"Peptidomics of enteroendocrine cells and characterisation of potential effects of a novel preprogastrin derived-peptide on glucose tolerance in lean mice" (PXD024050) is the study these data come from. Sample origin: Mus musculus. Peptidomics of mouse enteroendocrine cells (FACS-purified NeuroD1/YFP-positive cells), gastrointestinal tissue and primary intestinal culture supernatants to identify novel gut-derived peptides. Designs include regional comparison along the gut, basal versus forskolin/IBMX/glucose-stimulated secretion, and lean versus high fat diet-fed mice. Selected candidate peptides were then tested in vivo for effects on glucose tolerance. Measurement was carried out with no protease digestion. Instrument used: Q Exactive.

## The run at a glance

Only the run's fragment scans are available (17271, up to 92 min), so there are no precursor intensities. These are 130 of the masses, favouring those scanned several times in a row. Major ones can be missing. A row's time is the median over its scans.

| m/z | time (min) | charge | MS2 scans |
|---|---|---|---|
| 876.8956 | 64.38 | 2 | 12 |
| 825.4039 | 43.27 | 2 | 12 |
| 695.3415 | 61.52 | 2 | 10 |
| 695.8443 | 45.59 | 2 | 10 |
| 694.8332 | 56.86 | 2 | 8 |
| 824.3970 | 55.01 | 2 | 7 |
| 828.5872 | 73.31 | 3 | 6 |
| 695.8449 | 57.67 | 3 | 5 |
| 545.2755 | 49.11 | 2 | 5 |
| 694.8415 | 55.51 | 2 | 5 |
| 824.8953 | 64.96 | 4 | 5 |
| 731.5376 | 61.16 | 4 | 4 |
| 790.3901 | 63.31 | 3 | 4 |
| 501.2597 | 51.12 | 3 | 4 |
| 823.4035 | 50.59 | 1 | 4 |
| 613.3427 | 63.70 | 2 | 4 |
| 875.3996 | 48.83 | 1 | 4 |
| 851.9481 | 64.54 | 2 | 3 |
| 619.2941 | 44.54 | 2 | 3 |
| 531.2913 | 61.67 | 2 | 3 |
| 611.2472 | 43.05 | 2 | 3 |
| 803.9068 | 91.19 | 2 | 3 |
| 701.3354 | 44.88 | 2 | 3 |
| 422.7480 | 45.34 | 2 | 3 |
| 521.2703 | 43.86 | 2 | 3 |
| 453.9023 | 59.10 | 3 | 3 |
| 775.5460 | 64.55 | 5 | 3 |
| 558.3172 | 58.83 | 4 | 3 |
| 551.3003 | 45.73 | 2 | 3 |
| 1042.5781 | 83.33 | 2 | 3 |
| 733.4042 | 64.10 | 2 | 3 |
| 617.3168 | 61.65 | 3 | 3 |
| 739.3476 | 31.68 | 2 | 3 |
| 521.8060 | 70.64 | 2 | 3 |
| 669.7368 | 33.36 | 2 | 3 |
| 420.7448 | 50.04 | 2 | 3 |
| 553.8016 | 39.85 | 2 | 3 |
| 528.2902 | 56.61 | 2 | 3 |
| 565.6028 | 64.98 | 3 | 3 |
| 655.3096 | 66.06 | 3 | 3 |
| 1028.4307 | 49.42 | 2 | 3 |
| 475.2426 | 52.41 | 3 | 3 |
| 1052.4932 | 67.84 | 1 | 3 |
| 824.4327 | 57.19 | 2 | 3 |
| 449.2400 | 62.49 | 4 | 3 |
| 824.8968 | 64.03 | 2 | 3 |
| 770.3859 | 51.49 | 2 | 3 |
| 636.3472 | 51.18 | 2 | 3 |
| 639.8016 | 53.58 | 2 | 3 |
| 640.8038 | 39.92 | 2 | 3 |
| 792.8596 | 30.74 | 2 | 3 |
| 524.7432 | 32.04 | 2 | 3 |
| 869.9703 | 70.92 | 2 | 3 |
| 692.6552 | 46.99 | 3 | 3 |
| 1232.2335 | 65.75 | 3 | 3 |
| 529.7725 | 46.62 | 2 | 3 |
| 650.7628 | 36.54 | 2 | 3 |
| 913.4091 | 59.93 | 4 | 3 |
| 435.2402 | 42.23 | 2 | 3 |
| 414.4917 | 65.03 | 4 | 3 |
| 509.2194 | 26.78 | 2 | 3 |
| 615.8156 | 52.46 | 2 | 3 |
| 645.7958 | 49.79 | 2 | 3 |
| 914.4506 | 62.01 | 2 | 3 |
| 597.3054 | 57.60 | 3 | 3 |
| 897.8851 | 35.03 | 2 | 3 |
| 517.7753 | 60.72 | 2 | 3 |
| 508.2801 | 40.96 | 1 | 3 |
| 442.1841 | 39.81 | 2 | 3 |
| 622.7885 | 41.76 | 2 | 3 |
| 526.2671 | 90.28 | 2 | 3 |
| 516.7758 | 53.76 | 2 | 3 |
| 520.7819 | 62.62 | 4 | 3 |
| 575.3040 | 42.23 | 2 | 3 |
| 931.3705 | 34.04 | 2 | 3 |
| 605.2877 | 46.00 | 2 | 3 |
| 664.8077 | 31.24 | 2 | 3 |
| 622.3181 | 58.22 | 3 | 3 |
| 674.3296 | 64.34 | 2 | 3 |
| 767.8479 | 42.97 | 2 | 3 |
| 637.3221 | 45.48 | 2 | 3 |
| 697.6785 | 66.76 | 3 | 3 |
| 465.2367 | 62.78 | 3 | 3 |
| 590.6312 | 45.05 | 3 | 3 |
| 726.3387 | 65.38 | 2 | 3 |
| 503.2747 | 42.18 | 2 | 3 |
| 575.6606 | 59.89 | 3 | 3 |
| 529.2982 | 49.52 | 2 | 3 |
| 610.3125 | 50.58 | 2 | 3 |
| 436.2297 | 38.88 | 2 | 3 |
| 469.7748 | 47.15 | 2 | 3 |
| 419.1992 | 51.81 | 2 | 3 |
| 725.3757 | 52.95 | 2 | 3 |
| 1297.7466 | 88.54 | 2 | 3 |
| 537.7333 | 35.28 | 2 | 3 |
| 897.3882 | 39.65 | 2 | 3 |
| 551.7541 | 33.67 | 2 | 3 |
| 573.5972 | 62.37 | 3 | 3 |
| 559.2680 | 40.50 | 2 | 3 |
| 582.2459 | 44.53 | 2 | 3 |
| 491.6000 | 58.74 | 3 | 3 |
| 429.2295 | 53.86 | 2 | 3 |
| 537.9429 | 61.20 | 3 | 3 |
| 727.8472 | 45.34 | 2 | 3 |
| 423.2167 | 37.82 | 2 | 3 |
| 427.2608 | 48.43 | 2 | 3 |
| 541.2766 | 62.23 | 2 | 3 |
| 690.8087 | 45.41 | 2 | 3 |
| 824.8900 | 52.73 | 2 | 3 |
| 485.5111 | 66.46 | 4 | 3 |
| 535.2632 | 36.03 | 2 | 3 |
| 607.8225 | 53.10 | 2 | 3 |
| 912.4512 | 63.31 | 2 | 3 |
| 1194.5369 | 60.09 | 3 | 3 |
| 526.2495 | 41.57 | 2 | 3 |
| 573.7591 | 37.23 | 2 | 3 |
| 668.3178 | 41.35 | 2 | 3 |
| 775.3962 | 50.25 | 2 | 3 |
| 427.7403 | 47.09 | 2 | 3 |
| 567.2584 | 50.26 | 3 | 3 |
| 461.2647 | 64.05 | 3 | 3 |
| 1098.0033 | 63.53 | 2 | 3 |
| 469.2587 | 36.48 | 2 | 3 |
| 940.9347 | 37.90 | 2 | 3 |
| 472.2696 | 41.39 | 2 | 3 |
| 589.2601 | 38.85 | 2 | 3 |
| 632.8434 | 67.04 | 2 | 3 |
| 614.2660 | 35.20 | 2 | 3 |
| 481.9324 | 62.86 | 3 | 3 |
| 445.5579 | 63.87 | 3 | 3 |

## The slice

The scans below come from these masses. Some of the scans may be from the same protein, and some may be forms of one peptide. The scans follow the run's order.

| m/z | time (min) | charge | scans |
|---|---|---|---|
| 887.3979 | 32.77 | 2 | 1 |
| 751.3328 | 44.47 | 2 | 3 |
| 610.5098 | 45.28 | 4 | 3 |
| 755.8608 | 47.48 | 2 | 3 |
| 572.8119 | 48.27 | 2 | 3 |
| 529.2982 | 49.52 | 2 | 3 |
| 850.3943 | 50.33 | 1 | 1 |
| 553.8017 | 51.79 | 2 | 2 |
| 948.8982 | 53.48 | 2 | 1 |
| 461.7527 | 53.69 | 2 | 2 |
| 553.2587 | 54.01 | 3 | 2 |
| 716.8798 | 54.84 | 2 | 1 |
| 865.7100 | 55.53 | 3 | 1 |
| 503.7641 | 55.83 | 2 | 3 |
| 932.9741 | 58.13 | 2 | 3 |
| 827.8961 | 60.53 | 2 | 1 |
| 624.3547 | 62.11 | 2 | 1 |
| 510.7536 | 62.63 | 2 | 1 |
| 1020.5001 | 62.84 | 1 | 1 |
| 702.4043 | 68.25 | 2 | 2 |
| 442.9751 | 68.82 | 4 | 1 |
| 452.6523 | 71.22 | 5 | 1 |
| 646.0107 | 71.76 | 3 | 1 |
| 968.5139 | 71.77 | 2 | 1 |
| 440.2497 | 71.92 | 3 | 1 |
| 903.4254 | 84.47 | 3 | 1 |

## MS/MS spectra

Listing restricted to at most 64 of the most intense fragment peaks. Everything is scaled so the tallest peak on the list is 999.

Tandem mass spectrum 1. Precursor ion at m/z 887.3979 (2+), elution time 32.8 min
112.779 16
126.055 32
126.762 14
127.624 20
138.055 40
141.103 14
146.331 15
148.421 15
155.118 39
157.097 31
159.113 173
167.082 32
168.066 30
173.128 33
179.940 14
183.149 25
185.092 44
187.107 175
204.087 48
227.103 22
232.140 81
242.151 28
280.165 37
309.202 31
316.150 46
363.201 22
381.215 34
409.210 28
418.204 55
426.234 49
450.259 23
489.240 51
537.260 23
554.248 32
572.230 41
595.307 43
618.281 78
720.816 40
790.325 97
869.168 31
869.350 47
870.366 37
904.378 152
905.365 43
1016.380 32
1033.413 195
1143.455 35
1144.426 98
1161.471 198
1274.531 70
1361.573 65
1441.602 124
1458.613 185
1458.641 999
Interpreted peaks:
232.140 y2
418.204 y4
489.240 y5
618.281 y6
790.325 y8
904.378 y9
1033.413 y10
1161.471 y11
1361.573 y13
1458.641 y14
187.107 b2
316.150 b3
1016.380 y10-NH3
1143.455 y11-H2O
572.230 y11-H2O²⁺
1441.602 y14-NH3
720.816 y14-H2O²⁺
595.307 b6-H2O
159.113 a2
157.097 int. PS-CO
167.082 int. PS-H2O
185.092 int. PS
227.103 int. EP
242.151 int. IQ
426.234 int. PSIQ
Putative peptide: SVEPSIQENGDEAGEGR
Conf.: 99%

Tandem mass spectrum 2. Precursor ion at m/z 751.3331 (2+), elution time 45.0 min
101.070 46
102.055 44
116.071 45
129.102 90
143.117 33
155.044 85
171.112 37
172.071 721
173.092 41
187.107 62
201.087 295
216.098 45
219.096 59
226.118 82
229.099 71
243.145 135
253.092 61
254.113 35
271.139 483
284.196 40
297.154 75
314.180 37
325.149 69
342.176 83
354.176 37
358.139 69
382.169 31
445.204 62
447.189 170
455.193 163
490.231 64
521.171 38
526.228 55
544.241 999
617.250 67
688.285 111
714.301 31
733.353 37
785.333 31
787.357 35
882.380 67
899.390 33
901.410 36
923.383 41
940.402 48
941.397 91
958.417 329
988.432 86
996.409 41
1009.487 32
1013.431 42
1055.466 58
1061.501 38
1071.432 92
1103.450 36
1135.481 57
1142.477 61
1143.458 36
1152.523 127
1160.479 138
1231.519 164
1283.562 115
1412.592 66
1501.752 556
Interpreted peaks:
219.096 y2
447.189 y4
544.241 y5
901.410 y8
988.432 y9
1103.450 y10
1160.479 y11
1231.519 y12
172.071 b2
271.139 b3
342.176 b4
958.417 b10
1055.466 b11
1152.523 b12
1283.562 b13
1412.592 b14
201.087 y2-H2O
526.228 y5-H2O
1142.477 y11-H2O
1143.458 y11-NH3
714.301 y14-NH3²⁺
155.044 b2-NH3
254.113 b3-NH3
325.149 b4-NH3
382.169 b5-NH3
940.402 b10-H2O
941.397 b10-NH3
243.145 a3
314.180 a4
143.117 int. VA-CO
171.112 int. VA
229.099 int. PM
358.139 int. PME
445.204 int. DSKN
455.193 int. PPME
102.055 E immonium
Putative peptide: GNVAGDSKNDPPMEA
Conf.: 99%

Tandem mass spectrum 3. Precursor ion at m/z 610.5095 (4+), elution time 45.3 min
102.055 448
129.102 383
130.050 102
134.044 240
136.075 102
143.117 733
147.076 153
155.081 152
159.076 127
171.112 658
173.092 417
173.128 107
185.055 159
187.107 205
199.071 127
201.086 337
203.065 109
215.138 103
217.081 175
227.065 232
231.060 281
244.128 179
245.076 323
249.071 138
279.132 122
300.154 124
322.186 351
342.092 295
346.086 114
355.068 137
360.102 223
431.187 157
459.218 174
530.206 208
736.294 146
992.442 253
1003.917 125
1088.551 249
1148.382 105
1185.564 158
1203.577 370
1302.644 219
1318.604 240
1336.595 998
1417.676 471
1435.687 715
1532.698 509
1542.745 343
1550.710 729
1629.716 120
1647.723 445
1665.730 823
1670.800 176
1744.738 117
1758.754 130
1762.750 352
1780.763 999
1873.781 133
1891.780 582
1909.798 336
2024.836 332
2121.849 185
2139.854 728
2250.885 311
Interpreted peaks:
134.044 y1
249.071 y2
736.294 y6
992.442 y8
1435.687 y12
1550.710 y13
1665.730 y14
1780.763 y15
1909.798 y16
2024.836 y17
2139.854 y18
171.112 b2
300.154 b3
530.206 b5
231.060 y2-H2O
360.102 y3-H2O
1203.577 y10-H2O
1318.604 y11-H2O
1417.676 y12-H2O
1532.698 y13-H2O
1647.723 y14-H2O
1762.750 y15-H2O
1891.780 y16-H2O
1003.917 y17-H2O²⁺
2121.849 y18-H2O
2250.885 y19-H2O
143.117 a2
173.092 int. AE-CO
199.071 int. DT-H2O
201.086 int. AE
217.081 int. DT
227.065 int. ED-H2O
245.076 int. ED
346.086 int. DDD
102.055 E immonium
Putative peptide: VAEDDEDDDVDTKKQKTEEDD
Conf.: 99%

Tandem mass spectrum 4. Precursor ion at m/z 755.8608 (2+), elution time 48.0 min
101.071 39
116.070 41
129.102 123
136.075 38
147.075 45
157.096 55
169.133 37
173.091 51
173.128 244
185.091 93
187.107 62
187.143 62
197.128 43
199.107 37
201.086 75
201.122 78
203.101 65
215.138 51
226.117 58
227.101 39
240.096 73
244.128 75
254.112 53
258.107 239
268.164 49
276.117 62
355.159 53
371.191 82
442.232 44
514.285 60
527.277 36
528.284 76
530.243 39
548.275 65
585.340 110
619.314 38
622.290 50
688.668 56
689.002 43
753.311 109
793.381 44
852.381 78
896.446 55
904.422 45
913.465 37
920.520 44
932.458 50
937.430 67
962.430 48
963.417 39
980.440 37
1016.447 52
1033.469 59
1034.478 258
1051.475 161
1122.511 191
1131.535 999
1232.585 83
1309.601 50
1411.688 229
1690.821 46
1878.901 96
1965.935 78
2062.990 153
Interpreted peaks:
753.311 y7
852.381 y8
980.440 y9
1051.475 y10
1122.511 y11
276.117 b3
201.086 y2-H2O
962.430 y9-H2O
963.417 y9-NH3
1033.469 y10-H2O
258.107 b3-H2O
371.191 b4-H2O
442.232 b5-H2O
147.075 a2
355.159 int. PQE
101.071 Q immonium
Putative peptide: SSTIAAQVHDGPQEA
Conf.: 90%

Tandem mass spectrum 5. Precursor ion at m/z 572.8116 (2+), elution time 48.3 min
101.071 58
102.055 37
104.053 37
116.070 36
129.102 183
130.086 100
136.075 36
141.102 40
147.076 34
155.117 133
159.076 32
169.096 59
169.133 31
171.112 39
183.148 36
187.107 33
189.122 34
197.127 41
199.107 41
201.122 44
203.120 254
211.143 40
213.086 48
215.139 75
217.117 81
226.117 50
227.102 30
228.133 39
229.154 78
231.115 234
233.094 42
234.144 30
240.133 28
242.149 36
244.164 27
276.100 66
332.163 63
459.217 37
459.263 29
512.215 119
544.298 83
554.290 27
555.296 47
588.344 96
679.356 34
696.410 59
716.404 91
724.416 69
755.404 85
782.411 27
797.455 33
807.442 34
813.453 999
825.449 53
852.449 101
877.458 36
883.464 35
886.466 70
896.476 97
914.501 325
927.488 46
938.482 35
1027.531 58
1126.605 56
Interpreted peaks: none made
Putative peptide: no confident match

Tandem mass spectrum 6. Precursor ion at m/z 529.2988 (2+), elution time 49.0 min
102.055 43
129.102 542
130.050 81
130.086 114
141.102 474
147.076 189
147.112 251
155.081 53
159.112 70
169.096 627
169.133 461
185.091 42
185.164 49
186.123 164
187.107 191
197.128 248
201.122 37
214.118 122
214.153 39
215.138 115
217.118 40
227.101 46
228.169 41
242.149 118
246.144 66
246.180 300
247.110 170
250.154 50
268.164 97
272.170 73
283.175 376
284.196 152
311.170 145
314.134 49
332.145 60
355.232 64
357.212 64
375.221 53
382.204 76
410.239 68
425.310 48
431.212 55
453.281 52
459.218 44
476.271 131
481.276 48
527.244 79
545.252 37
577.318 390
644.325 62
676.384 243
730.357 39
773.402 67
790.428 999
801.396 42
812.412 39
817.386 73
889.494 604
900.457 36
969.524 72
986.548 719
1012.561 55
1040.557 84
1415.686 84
Interpreted peaks:
147.112 y1
246.180 y2
375.221 y3
476.271 y4
577.318 y5
676.384 y6
790.428 y7
889.494 y8
986.548 y9
169.096 b2
268.164 b3
382.204 b4
481.276 b5
812.412 b8
129.102 y1-H2O
130.086 y1-NH3
228.169 y2-H2O
357.212 y3-H2O
773.402 y7-NH3
969.524 y9-NH3
250.154 b3-H2O
141.102 a2
453.281 a5
169.133 int. PV-CO
186.123 int. VN-CO
197.128 int. PV
201.122 int. VT
214.118 int. VN
311.170 int. PVN
314.134 int. TTE-H2O
332.145 int. TTE
410.239 int. PVNV
431.212 int. VTTE
102.055 E immonium
Putative peptide: APVNVTTEVK
Conf.: 99%

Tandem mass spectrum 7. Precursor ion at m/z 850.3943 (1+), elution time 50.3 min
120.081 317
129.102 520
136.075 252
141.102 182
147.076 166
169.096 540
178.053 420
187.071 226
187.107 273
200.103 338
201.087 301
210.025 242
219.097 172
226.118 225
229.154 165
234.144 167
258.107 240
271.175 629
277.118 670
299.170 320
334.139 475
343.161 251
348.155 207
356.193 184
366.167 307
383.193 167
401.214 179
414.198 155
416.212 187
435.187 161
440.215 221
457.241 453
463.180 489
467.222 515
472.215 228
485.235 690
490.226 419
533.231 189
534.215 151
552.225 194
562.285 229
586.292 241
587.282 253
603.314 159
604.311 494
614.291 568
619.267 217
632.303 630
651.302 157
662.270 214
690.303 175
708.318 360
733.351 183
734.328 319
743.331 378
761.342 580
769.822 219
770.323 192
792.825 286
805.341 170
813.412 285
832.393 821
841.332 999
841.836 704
Interpreted peaks:
219.097 y2
366.167 y3
552.225 y5
651.302 y6
708.318 y7
200.103 b3
299.170 b4
356.193 b5
485.235 b6
632.303 b7
761.342 b8
201.087 y2-H2O
348.155 y3-H2O
534.215 y5-H2O
690.303 y7-H2O
467.222 b6-H2O
614.291 b7-H2O
743.331 b8-H2O
271.175 a4
457.241 a6
604.311 a7
733.351 a8
832.393 precursor-H2O
334.139 int. GEF
343.161 int. GVGE
463.180 int. GEFE
120.081 F immonium
Putative peptide: AAGVGEFEA
Conf.: 99%

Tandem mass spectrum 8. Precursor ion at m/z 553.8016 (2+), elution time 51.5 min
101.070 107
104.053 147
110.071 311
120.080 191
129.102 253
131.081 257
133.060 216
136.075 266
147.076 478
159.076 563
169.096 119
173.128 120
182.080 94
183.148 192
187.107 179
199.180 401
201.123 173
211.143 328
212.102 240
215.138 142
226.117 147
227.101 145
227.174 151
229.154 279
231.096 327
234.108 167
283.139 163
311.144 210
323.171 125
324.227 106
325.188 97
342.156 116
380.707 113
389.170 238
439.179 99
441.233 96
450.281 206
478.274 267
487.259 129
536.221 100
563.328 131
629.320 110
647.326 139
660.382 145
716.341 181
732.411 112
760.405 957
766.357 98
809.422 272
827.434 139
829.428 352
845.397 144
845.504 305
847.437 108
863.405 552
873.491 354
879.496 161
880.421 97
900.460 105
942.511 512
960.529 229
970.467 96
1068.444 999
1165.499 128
Interpreted peaks:
147.076 y2
234.108 y3
629.320 y7
880.421 y9
227.174 b2
478.274 b4
760.405 b7
380.707 b7²⁺
873.491 b8
960.529 b9
942.511 b9-H2O
199.180 a2
450.281 a4
732.411 a7
283.139 int. PGQ
101.070 Q immonium
110.071 H immonium
Putative peptide: ILNHPGQISAG
Conf.: 99%

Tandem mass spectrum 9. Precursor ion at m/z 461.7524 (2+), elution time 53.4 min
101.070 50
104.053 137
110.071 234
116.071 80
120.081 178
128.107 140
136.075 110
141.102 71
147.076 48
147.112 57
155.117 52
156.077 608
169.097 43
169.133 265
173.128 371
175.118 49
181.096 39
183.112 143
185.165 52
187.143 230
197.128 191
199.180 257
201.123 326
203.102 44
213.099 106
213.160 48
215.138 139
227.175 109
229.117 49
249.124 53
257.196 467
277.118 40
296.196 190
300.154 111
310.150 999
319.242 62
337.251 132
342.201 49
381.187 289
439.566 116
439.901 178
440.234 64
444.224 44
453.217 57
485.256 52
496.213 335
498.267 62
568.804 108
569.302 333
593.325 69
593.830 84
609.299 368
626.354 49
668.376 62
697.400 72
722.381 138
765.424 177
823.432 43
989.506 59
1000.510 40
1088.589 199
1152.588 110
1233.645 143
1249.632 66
Interpreted peaks:
156.077 y1
213.099 y2
310.150 y3
381.187 y4
496.213 y5
609.299 y6
722.381 y7
823.432 y8
201.123 b2
183.112 b2-H2O
296.196 b3-H2O
173.128 a2
141.102 int. AP-CO
169.097 int. AP
187.143 int. TI-CO
197.128 int. TI-H2O
199.180 int. II-CO
215.138 int. TI
227.175 int. II
229.117 int. ID
300.154 int. IDA
342.201 int. IID
110.071 H immonium
Putative peptide: VTIIDAPGH
Conf.: 99%

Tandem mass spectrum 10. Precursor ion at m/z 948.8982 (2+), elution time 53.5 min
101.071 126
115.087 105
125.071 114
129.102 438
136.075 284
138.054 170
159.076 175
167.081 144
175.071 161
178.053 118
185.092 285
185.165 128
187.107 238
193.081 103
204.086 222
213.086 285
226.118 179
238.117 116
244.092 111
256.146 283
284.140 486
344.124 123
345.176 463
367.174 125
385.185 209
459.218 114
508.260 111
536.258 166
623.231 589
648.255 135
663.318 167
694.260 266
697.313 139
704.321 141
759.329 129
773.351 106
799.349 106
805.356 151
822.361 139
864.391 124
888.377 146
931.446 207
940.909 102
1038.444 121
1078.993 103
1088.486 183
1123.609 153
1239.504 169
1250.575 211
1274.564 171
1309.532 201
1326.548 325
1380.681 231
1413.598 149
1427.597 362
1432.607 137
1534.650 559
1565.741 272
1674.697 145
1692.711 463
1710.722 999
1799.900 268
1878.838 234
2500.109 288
Interpreted peaks:
193.081 y2
623.231 y6
694.260 y7
822.361 y8
1038.444 y10
1239.504 y12
1326.548 y13
1427.597 y14
1710.722 y16
1274.564 b12
175.071 y2-H2O
1309.532 y13-NH3
1692.711 y16-H2O
159.076 a2
344.124 int. PDM
345.176 int. SEK
367.174 int. PWT-H2O
385.185 int. PWT
Putative peptide: DAPWTSNSSEKAPDMSSS
Conf.: 99%

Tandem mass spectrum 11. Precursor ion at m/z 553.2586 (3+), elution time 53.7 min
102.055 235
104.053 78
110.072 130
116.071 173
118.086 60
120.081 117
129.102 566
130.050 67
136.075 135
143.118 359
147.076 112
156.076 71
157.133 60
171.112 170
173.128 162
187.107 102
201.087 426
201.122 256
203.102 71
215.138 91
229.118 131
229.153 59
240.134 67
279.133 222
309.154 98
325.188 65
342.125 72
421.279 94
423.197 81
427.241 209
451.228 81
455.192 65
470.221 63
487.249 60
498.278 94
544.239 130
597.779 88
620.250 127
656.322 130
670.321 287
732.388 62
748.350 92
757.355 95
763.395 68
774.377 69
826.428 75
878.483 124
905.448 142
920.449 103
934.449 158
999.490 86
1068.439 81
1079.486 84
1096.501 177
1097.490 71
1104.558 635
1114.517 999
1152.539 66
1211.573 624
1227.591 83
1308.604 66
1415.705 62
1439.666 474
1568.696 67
Compared with scan 2, the neutral mass is about 156.10 Da heavier. Recurring here: scan 2's y5. Shifted by that mass: scan 2's b3 to 427.241 (b4 here), b4 to 498.278 (b5 here), b10 to 1114.517 (b11 here), b11 to 1211.573 (b12 here), b12 to 1308.604 (b13 here).
Interpreted peaks:
544.239 y5
427.241 b4
498.278 b5
670.321 b7
757.355 b8
999.490 b10
1114.517 b11
1211.573 b12
1308.604 b13
1439.666 b14
1568.696 b15
201.087 y2-H2O
156.076 b3-NH3²⁺
1096.501 b11-H2O
1097.490 b11-NH3
597.779 b12-NH3²⁺
455.192 int. PPME
102.055 E immonium
104.053 M immonium
Putative peptide: RGNVAGDSKNDPPMEA
Conf.: 99%

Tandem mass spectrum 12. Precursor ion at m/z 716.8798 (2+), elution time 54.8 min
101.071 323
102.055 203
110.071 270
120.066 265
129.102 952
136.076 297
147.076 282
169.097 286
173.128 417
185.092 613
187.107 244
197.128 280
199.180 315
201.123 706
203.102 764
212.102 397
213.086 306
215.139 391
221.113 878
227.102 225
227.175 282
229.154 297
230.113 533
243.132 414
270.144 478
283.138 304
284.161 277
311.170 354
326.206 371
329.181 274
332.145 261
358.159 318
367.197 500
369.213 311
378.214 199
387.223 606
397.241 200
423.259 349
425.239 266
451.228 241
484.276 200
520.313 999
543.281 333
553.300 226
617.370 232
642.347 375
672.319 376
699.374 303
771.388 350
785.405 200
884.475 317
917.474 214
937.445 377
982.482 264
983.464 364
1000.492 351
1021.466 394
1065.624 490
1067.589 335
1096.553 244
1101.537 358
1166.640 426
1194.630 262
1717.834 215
Interpreted peaks:
120.066 y1
221.113 y2
230.113 b2
329.181 b3
1000.492 b9
102.055 y1-H2O
203.102 y2-H2O
212.102 b2-H2O
213.086 b2-NH3
311.170 b3-H2O
425.239 b4-NH3
553.300 b5-H2O
982.482 b9-H2O
983.464 b9-NH3
1096.553 b10-NH3
1194.630 b11-H2O
101.071 a1
358.159 int. DEI
Putative peptide: QTVIEGKDEIVTT
Conf.: 90%

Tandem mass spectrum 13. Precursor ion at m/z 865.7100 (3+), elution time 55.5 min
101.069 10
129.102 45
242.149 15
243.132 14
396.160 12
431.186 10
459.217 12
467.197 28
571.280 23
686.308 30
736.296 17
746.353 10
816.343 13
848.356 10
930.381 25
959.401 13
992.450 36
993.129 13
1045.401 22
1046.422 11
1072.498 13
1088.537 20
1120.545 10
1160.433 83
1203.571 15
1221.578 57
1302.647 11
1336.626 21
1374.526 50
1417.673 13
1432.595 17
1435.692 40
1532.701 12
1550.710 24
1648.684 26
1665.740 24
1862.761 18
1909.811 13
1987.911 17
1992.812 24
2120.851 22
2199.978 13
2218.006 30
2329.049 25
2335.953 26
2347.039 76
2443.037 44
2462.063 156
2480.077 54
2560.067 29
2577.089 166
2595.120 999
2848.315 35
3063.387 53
Relative to scan 3, the neutral mass is about 156.10 Da heavier. Shared peaks include that scan's y6, y8, y12, y13, y14 and y16. Shifted by that mass: scan 3's b5 to 686.308 (b6 here).
Interpreted peaks:
736.296 y6
992.450 y8
1120.545 y9
1221.578 y10
1336.626 y11
1435.692 y12
1550.710 y13
1665.740 y14
1909.811 y16
571.280 b5
686.308 b6
930.381 b8
1045.401 b9
1160.433 b10
1374.526 b12
1987.911 b17
2218.006 b19
2347.039 b20
2462.063 b21
1203.571 y10-H2O
1417.673 y12-H2O
1532.701 y13-H2O
2199.978 b19-H2O
2329.049 b20-H2O
2595.120 precursor
101.069 Q immonium
Putative peptide: RVAEDDEDDDVDTKKQKTEEDD
Conf.: 99%

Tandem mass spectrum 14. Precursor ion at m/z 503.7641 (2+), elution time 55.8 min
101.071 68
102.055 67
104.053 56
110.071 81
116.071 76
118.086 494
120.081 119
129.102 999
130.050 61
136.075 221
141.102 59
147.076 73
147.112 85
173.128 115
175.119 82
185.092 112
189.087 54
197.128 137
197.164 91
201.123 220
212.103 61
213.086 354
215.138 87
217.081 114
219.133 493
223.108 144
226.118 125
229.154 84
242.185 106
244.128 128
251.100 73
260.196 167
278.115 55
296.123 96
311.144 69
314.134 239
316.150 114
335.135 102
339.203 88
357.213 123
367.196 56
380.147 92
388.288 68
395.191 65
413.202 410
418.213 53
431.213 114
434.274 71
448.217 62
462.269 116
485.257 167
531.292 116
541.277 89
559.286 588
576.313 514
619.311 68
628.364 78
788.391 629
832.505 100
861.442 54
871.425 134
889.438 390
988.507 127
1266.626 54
Interpreted peaks:
118.086 y1
219.133 y2
431.213 y4
242.185 b2
462.269 b4
576.313 b5
788.391 b7
889.438 b8
201.123 y2-H2O
316.150 y3-H2O
413.202 y4-H2O
559.286 b5-NH3
871.425 b8-H2O
434.274 a4
861.442 a8
185.092 int. PD-CO
189.087 int. DT-CO
212.103 int. NP
213.086 int. PD
217.081 int. DT
278.115 int. YN
296.123 int. PDT-H2O
314.134 int. PDT
335.135 int. GYN
448.217 int. IGYN
136.075 Y immonium
Putative peptide: KIGYNPDTV
Conf.: 98%

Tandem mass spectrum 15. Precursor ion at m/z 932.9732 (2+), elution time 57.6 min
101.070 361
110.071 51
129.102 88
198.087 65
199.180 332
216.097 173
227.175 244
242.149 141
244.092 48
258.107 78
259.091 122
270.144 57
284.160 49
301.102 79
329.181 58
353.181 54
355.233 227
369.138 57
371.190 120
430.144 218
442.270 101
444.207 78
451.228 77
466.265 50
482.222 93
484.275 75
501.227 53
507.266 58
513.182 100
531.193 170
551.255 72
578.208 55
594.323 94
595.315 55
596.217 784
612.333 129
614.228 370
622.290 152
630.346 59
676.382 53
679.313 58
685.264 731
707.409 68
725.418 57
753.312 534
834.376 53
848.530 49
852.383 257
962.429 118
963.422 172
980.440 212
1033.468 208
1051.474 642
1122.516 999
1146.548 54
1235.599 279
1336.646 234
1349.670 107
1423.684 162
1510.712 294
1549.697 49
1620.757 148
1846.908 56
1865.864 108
Against scan 4, this peptide measures about 354.22 Da heavier. The peaks in common include scan 4's y7, y8, y9, y10 and y11. Shifted by that mass: that scan's b3 to 630.346 (b6 here).
Interpreted peaks:
444.207 y4
501.227 y5
753.312 y7
852.383 y8
980.440 y9
1051.474 y10
1122.516 y11
1235.599 y12
1336.646 y13
1423.684 y14
1510.712 y15
227.175 b2
355.233 b3
442.270 b4
630.346 b6
834.376 y8-H2O
962.429 y9-H2O
963.422 y9-NH3
1033.468 y10-H2O
1620.757 y16-H2O
612.333 b6-H2O
725.418 b7-H2O
199.180 a2
198.087 int. QS-H2O
216.097 int. QS
242.149 int. LQ
258.107 int. QE
329.181 int. LQS
101.070 Q immonium
110.071 H immonium
Putative peptide: LLQSSTIAAQVHDGPQEA
Conf.: 99%

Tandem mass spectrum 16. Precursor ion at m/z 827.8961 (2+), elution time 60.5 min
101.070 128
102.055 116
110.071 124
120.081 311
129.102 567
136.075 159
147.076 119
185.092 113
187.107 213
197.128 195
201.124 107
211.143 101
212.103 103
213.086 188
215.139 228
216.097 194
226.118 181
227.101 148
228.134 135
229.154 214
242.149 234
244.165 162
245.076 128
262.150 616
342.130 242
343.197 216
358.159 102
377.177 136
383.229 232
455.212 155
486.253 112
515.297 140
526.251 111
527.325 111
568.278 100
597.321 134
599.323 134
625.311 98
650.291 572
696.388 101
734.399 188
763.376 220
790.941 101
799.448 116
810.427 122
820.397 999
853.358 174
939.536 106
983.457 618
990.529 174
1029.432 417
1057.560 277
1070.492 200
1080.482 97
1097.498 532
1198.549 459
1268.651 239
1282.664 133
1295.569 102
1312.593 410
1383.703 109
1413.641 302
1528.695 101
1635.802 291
Interpreted peaks:
262.150 y2
377.177 y3
650.291 y5
763.376 y6
820.397 y7
983.457 y8
1097.498 y9
1198.549 y10
1312.593 y11
1413.641 y12
242.149 b3
343.197 b4
1080.482 y9-NH3
1295.569 y11-NH3
101.070 a2
197.128 int. IT-H2O
215.139 int. IT
216.097 int. TN
136.075 Y immonium
Putative peptide: GAITNTNYGIC(cam)LDSR
Conf.: 99%

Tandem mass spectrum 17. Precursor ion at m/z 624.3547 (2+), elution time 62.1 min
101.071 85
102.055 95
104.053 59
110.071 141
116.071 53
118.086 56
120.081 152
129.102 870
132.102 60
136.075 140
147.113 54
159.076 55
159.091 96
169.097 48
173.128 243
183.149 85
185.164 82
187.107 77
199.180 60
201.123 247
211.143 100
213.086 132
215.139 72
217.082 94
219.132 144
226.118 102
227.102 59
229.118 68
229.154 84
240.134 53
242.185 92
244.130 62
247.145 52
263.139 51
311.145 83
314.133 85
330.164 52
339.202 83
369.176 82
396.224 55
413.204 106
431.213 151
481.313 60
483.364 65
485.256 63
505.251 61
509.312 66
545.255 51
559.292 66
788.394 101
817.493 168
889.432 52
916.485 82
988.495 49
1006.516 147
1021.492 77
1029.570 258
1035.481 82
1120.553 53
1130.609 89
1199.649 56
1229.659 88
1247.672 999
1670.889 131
Against scan 14, this peptide measures about 241.18 Da heavier. The peaks in common include that scan's y1, y2 and y4. Shifted by that mass: scan 14's b2 to 483.364 (b4 here), b5 to 817.493 (b7 here), b7 to 1029.570 (b9 here), b8 to 1130.609 (b10 here).
Interpreted peaks:
118.086 y1
219.132 y2
431.213 y4
545.255 y5
1006.516 y9
242.185 b2
483.364 b4
817.493 b7
1029.570 b9
1130.609 b10
201.123 y2-H2O
413.204 y4-H2O
559.292 y10-NH3²⁺
314.133 int. PDT
136.075 Y immonium
Putative peptide: IKKIGYNPDTV
Conf.: 99%

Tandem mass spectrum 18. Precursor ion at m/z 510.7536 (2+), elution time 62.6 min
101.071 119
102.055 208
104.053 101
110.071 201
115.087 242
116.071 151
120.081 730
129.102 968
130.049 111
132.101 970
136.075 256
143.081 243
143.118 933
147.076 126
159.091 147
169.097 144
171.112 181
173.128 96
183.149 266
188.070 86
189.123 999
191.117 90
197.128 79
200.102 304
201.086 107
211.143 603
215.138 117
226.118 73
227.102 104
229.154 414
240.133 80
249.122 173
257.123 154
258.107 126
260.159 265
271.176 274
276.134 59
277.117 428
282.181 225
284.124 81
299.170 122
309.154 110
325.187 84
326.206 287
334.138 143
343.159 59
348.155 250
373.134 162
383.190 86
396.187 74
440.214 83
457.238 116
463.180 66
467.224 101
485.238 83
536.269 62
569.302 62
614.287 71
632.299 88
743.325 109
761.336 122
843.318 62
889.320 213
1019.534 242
Relative to scan 7, the neutral mass is about 170.11 Da heavier. Shared peaks include scan 7's b3, b4, b6, b7 and b8. Shifted by that mass: scan 7's y3 to 536.269 (y5 here).
Interpreted peaks:
132.101 y1
189.123 y2
260.159 y3
536.269 y5
143.081 b2
200.102 b3
299.170 b4
485.238 b6
632.299 b7
761.336 b8
171.112 y2-H2O
467.224 b6-H2O
614.287 b7-H2O
115.087 a2
271.176 a4
457.238 a6
258.107 int. EAG
334.138 int. GEF
343.159 int. GVGE
348.155 int. FEA
463.180 int. GEFE
102.055 E immonium
120.081 F immonium
Putative peptide: AAGVGEFEAGI
Conf.: 99%

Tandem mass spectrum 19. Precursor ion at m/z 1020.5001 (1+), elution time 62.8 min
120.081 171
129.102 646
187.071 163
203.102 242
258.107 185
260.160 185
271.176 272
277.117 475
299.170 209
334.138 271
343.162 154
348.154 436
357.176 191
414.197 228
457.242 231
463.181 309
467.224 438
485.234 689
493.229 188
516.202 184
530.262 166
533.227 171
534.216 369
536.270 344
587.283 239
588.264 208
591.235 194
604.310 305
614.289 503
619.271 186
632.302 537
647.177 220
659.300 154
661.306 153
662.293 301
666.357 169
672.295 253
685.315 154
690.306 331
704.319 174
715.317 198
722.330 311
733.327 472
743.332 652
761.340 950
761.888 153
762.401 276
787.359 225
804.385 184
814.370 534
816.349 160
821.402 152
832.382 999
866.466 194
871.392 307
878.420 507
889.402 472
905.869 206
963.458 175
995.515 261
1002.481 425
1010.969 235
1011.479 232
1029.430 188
Same neutral mass as scan 18, in a different charge state and at about the same time. Recurring here: scan 18's b4, b6, b7, b8, y3 and y5.
Interpreted peaks:
260.160 y3
536.270 y5
722.330 y7
821.402 y8
878.420 y9
299.170 b4
485.234 b6
632.302 b7
761.340 b8
832.382 b9
889.402 b10
704.319 y7-H2O
467.224 b6-H2O
614.289 b7-H2O
743.332 b8-H2O
814.370 b9-H2O
871.392 b10-H2O
271.176 a4
457.242 a6
604.310 a7
804.385 a9
1002.481 precursor-H2O
187.071 int. GE
258.107 int. EAG
277.117 int. EF
334.138 int. GEF
343.162 int. GVGE
348.154 int. FEA
463.181 int. GEFE
120.081 F immonium
Putative peptide: AAGVGEFEAGI
Conf.: 99%

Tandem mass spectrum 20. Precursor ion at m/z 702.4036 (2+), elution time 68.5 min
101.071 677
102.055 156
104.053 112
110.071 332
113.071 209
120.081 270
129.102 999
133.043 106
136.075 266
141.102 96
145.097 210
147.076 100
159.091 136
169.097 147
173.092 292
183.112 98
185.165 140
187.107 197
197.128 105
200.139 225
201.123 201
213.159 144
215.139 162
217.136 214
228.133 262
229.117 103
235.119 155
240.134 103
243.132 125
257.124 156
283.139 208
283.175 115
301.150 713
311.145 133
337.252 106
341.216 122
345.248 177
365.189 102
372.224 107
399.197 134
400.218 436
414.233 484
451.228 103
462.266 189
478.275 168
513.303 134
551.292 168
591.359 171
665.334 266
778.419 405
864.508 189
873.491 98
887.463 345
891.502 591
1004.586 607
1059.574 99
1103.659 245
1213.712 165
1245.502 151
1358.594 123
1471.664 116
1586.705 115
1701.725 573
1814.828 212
Interpreted peaks:
414.233 y4
551.292 y5
665.334 y6
778.419 y7
891.502 y8
1004.586 y9
1103.659 y10
173.092 b2
301.150 b3
400.218 b4
513.303 b5
243.132 y2-NH3
283.139 b3-H2O
145.097 a2
372.224 a4
341.216 int. QVI
478.275 int. ILNH
101.071 Q immonium
110.071 H immonium
Putative peptide: TAQVIILNHPGQI
Conf.: 99%

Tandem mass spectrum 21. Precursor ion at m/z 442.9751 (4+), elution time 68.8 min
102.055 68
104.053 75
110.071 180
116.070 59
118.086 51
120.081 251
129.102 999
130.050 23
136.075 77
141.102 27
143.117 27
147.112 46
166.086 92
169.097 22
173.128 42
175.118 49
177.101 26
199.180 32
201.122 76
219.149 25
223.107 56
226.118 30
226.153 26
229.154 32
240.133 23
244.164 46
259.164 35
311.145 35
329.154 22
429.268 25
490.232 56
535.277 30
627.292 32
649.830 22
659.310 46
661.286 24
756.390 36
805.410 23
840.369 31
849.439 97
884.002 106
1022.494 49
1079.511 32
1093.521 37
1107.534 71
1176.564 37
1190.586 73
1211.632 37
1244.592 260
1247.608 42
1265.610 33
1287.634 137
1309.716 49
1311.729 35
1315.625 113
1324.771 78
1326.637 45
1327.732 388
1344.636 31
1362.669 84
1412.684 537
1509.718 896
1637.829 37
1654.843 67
Interpreted peaks:
166.086 y1
223.107 y2
535.277 y5
849.439 y8
1107.534 y10
1244.592 y11
1315.625 y12
1412.684 y13
1509.718 y14
1637.829 y15
141.102 int. PA-CO
169.097 int. PA
226.153 int. KP
661.286 int. PPAHEE
102.055 E immonium
104.053 M immonium
110.071 H immonium
120.081 F immonium
Putative peptide: MKPPAHEESRAPSKGF
Conf.: 99%

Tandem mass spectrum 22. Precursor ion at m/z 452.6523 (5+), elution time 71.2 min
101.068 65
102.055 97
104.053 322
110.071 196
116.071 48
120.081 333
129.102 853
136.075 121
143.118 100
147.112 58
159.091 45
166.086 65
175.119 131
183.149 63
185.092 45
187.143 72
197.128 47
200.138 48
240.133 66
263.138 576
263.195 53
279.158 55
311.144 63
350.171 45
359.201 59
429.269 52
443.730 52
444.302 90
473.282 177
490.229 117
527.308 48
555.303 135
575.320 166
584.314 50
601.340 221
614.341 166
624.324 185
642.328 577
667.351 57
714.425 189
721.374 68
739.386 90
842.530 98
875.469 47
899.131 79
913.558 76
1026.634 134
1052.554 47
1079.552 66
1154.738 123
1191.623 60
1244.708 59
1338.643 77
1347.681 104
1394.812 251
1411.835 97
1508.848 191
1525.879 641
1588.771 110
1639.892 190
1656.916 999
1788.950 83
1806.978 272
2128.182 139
Interpreted peaks:
175.119 y1
473.282 y4
601.340 y5
714.425 y6
913.558 y8
1026.634 y9
1154.738 y10
1411.835 y12
1525.879 y13
1656.916 y14
2128.182 y18
490.229 b4
584.314 y5-NH3
1394.812 y12-NH3
1508.848 y13-NH3
1639.892 y14-NH3
200.138 int. AK
102.055 E immonium
104.053 M immonium
Putative peptide: MKETIMNQEKLAKLQAQVR
Conf.: 99%

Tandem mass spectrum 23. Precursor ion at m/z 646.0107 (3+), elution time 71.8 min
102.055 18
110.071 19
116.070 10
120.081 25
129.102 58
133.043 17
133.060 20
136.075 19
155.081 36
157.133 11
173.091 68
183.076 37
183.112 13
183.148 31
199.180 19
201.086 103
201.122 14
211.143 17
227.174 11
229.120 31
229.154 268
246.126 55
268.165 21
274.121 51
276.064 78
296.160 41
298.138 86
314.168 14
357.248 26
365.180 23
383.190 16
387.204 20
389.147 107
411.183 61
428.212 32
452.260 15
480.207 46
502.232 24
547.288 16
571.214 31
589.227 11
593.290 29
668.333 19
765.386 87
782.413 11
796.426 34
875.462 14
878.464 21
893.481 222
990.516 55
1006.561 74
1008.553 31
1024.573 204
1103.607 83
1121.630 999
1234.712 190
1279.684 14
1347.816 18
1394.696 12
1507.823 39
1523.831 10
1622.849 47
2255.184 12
Interpreted peaks:
229.154 y2
357.248 y3
1024.573 y9
1121.630 y10
1234.712 y11
1507.823 y13
1622.849 y14
201.086 b2
314.168 b3
589.227 b5
211.143 y2-H2O
1006.561 y9-H2O
1103.607 y10-H2O
183.076 b2-H2O
296.160 b3-H2O
411.183 b4-H2O
571.214 b5-H2O
102.055 a1
173.091 a2
199.180 int. IL-CO
227.174 int. IL
246.126 int. C(cam)I-CO
274.121 int. C(cam)I
276.064 int. DC(cam)
387.204 int. C(cam)IL
389.147 int. LDC(cam)
452.260 int. PPTR
502.232 int. LDC(cam)I
668.333 int. PTRPTD
133.043 C(cam) immonium
Putative peptide: EALDC(cam)ILPPTRPTDKPL
Conf.: 99%

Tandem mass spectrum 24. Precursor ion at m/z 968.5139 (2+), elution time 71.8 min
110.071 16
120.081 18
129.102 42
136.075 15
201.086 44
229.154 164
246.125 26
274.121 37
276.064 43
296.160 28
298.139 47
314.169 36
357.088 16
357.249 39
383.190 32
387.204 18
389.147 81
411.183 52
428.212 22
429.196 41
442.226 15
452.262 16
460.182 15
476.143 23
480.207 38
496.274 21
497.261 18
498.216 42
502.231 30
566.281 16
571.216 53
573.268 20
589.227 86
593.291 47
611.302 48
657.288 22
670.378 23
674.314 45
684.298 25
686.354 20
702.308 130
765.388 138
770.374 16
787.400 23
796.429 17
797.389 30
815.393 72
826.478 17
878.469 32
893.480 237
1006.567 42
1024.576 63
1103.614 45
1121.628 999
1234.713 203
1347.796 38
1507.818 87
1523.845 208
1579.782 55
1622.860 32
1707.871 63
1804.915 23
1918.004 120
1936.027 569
Same neutral mass as scan 23, in a different charge state and at about the same time. The peaks in common include scan 23's b5, y2, y3, y9, y10, y11, y13 and y14.
Interpreted peaks:
229.154 y2
357.249 y3
670.378 y6
826.478 y7
1024.576 y9
1121.628 y10
1234.713 y11
1347.796 y12
1507.818 y13
1622.860 y14
201.086 b2
314.169 b3
429.196 b4
589.227 b5
702.308 b6
815.393 b7
1579.782 b14
1707.871 b15
1804.915 b16
1006.567 y9-H2O
1103.614 y10-H2O
296.160 b3-H2O
411.183 b4-H2O
571.216 b5-H2O
684.298 b6-H2O
797.389 b7-H2O
674.314 a6
787.400 a7
1936.027 precursor
246.125 int. C(cam)I-CO
274.121 int. C(cam)I
276.064 int. DC(cam)
387.204 int. C(cam)IL
389.147 int. LDC(cam)
442.226 int. PTDK
452.262 int. PPTR
460.182 int. ALDC(cam)
502.231 int. LDC(cam)I
Putative peptide: EALDC(cam)ILPPTRPTDKPL
Conf.: 99%

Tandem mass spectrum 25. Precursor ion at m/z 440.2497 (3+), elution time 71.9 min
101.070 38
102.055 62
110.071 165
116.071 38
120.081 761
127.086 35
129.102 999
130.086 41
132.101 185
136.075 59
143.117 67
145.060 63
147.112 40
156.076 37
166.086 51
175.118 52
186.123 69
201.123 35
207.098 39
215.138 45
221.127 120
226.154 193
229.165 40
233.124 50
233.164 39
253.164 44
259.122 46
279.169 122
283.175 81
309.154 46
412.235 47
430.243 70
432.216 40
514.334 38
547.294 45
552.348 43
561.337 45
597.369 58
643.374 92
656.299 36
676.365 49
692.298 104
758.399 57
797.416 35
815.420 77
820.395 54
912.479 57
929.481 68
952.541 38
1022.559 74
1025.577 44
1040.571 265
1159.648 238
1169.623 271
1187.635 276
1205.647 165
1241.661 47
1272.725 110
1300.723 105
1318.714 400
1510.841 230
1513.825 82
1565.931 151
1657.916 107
Interpreted peaks:
132.101 y1
279.169 y2
561.337 y5
676.365 y6
145.060 b2
514.334 b5
643.374 b6
758.399 b7
815.420 b8
912.479 b9
1040.571 b10
1187.635 b11
797.416 b8-H2O
1022.559 b10-H2O
1169.623 b11-H2O
1159.648 a11
283.175 int. GPK
430.243 int. GPKF
102.055 E immonium
120.081 F immonium
Putative peptide: SGKKLEDGPKFL
Conf.: 99%
Likely co-fragmented peptide: TFLRPPKVKMEQRE (4+, m/z 440.50): y3 432.216, y5 692.298, y6 820.395, y10 1241.661, y12 1510.841, y13 1657.916

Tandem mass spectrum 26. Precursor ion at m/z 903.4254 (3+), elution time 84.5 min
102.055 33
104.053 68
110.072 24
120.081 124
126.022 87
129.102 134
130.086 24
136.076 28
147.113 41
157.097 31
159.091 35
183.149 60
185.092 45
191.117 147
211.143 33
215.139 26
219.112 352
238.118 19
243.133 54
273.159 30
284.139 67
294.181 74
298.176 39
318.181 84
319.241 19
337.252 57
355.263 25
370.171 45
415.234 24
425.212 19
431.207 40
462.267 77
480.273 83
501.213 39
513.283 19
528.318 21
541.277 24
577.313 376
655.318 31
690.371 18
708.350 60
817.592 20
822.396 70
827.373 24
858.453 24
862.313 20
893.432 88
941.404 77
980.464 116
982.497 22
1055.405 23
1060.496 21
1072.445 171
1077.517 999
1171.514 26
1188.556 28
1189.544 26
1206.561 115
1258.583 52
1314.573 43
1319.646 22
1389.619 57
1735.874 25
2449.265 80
Interpreted peaks:
147.113 y1
294.181 y2
577.313 y4
708.350 y5
822.396 y6
893.432 y7
980.464 y8
1077.517 y9
1206.561 y10
1319.646 y11
219.112 b2
318.181 b3
415.234 b4
528.318 b5
858.453 b8
1258.583 b12
1389.619 b13
129.102 y1-H2O
130.086 y1-NH3
1060.496 y9-NH3
1188.556 y10-H2O
1189.544 y10-NH3
191.117 a2
157.097 int. PS-CO
183.149 int. PI-CO
185.092 int. PS
211.143 int. PI
215.139 int. LE-CO
243.133 int. LE
284.139 int. PW
298.176 int. PIS
370.171 int. PSAN
431.207 int. PWF
501.213 int. PSANM
541.277 int. PISGW
655.318 int. PISGWN
102.055 E immonium
104.053 M immonium
120.081 F immonium
159.091 W immonium
Putative peptide: AFVPISGWNGDNMLEPSANMPWFK
Conf.: 99%

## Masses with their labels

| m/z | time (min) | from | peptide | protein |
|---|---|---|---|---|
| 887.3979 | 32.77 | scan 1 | SVEPSIQENGDEAGEGR | Hdlbp |
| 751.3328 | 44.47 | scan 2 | GNVAGDSKNDPPMEA | Eef1a1 |
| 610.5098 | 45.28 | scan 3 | VAEDDEDDDVDTKKQKTEEDD | Ptma |
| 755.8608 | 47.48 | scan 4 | SSTIAAQVHDGPQEA | Pigr |
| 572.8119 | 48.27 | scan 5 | unknown | - |
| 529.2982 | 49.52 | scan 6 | APVNVTTEVK | Eef1a1 |
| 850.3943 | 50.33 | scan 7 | AAGVGEFEA | Eef1a1 (or a close relative) |
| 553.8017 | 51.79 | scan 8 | ILNHPGQISAG | Eef1a1 (or a close relative) |
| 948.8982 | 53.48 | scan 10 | DAPWTSNSSEKAPDMSSS | Hdlbp |
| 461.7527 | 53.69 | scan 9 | VTIIDAPGH | Eef1a1 |
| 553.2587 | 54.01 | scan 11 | RGNVAGDSKNDPPMEA | Eef1a1 |
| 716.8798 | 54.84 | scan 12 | QTVIEGKDEIVTT | Pigr |
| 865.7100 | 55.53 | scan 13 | RVAEDDEDDDVDTKKQKTEEDD | Ptma |
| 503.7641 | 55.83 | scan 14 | KIGYNPDTV | Eef1a1 |
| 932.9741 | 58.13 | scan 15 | LLQSSTIAAQVHDGPQEA | Pigr |
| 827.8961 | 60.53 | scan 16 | GAITNTNYGIC(cam)LDSR | Clps |
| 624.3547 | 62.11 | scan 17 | IKKIGYNPDTV | Eef1a1 |
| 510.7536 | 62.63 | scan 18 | AAGVGEFEAGI | Eef1a1 (or a close relative) |
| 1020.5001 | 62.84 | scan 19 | AAGVGEFEAGI | Eef1a1 (or a close relative) |
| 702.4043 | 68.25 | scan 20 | TAQVIILNHPGQI | Eef1a1 |
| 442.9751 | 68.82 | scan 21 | MKPPAHEESRAPSKGF | Hdlbp |
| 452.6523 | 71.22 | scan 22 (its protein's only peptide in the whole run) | MKETIMNQEKLAKLQAQVR | Btf3 (rests on one peptide) |
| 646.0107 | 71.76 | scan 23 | EALDC(cam)ILPPTRPTDKPL | Eef1a1 |
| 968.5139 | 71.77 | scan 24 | EALDC(cam)ILPPTRPTDKPL | Eef1a1 |
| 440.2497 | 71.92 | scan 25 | SGKKLEDGPKFL | Eef1a1 |
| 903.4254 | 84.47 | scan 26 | AFVPISGWNGDNMLEPSANMPWFK | Eef1a1 |

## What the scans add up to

- Scans 1, 10 and 21: 3 peptides of Vigilin (Hdlbp, Q8VDJ3). These scans cover residues 919-935, 1211-1226 and 1230-1247 of its 1268 residues.
- Scans 2, 6, 7, 8, 9, 11, 14, 17, 18, 19, 20, 23, 24, 25 and 26: 13 peptides of Elongation factor 1-alpha 1 (Eef1a1, P10126). These scans cover residues 87-95, 117-127, 178-212, 230-246, 281-290, 322-337, 341-356 and 383-394 of its 462 residues. 3 of the peptides could also come from a close relative.
- Scans 3 and 13: 2 peptides of Prothymosin alpha (Ptma, P26350). These scans cover residues 90-111 of its 111 residues.
- Scans 4, 12 and 15: 3 peptides of Polymeric immunoglobulin receptor (Pigr, O70570). These scans cover residues 713-725 and 754-771 of its 771 residues.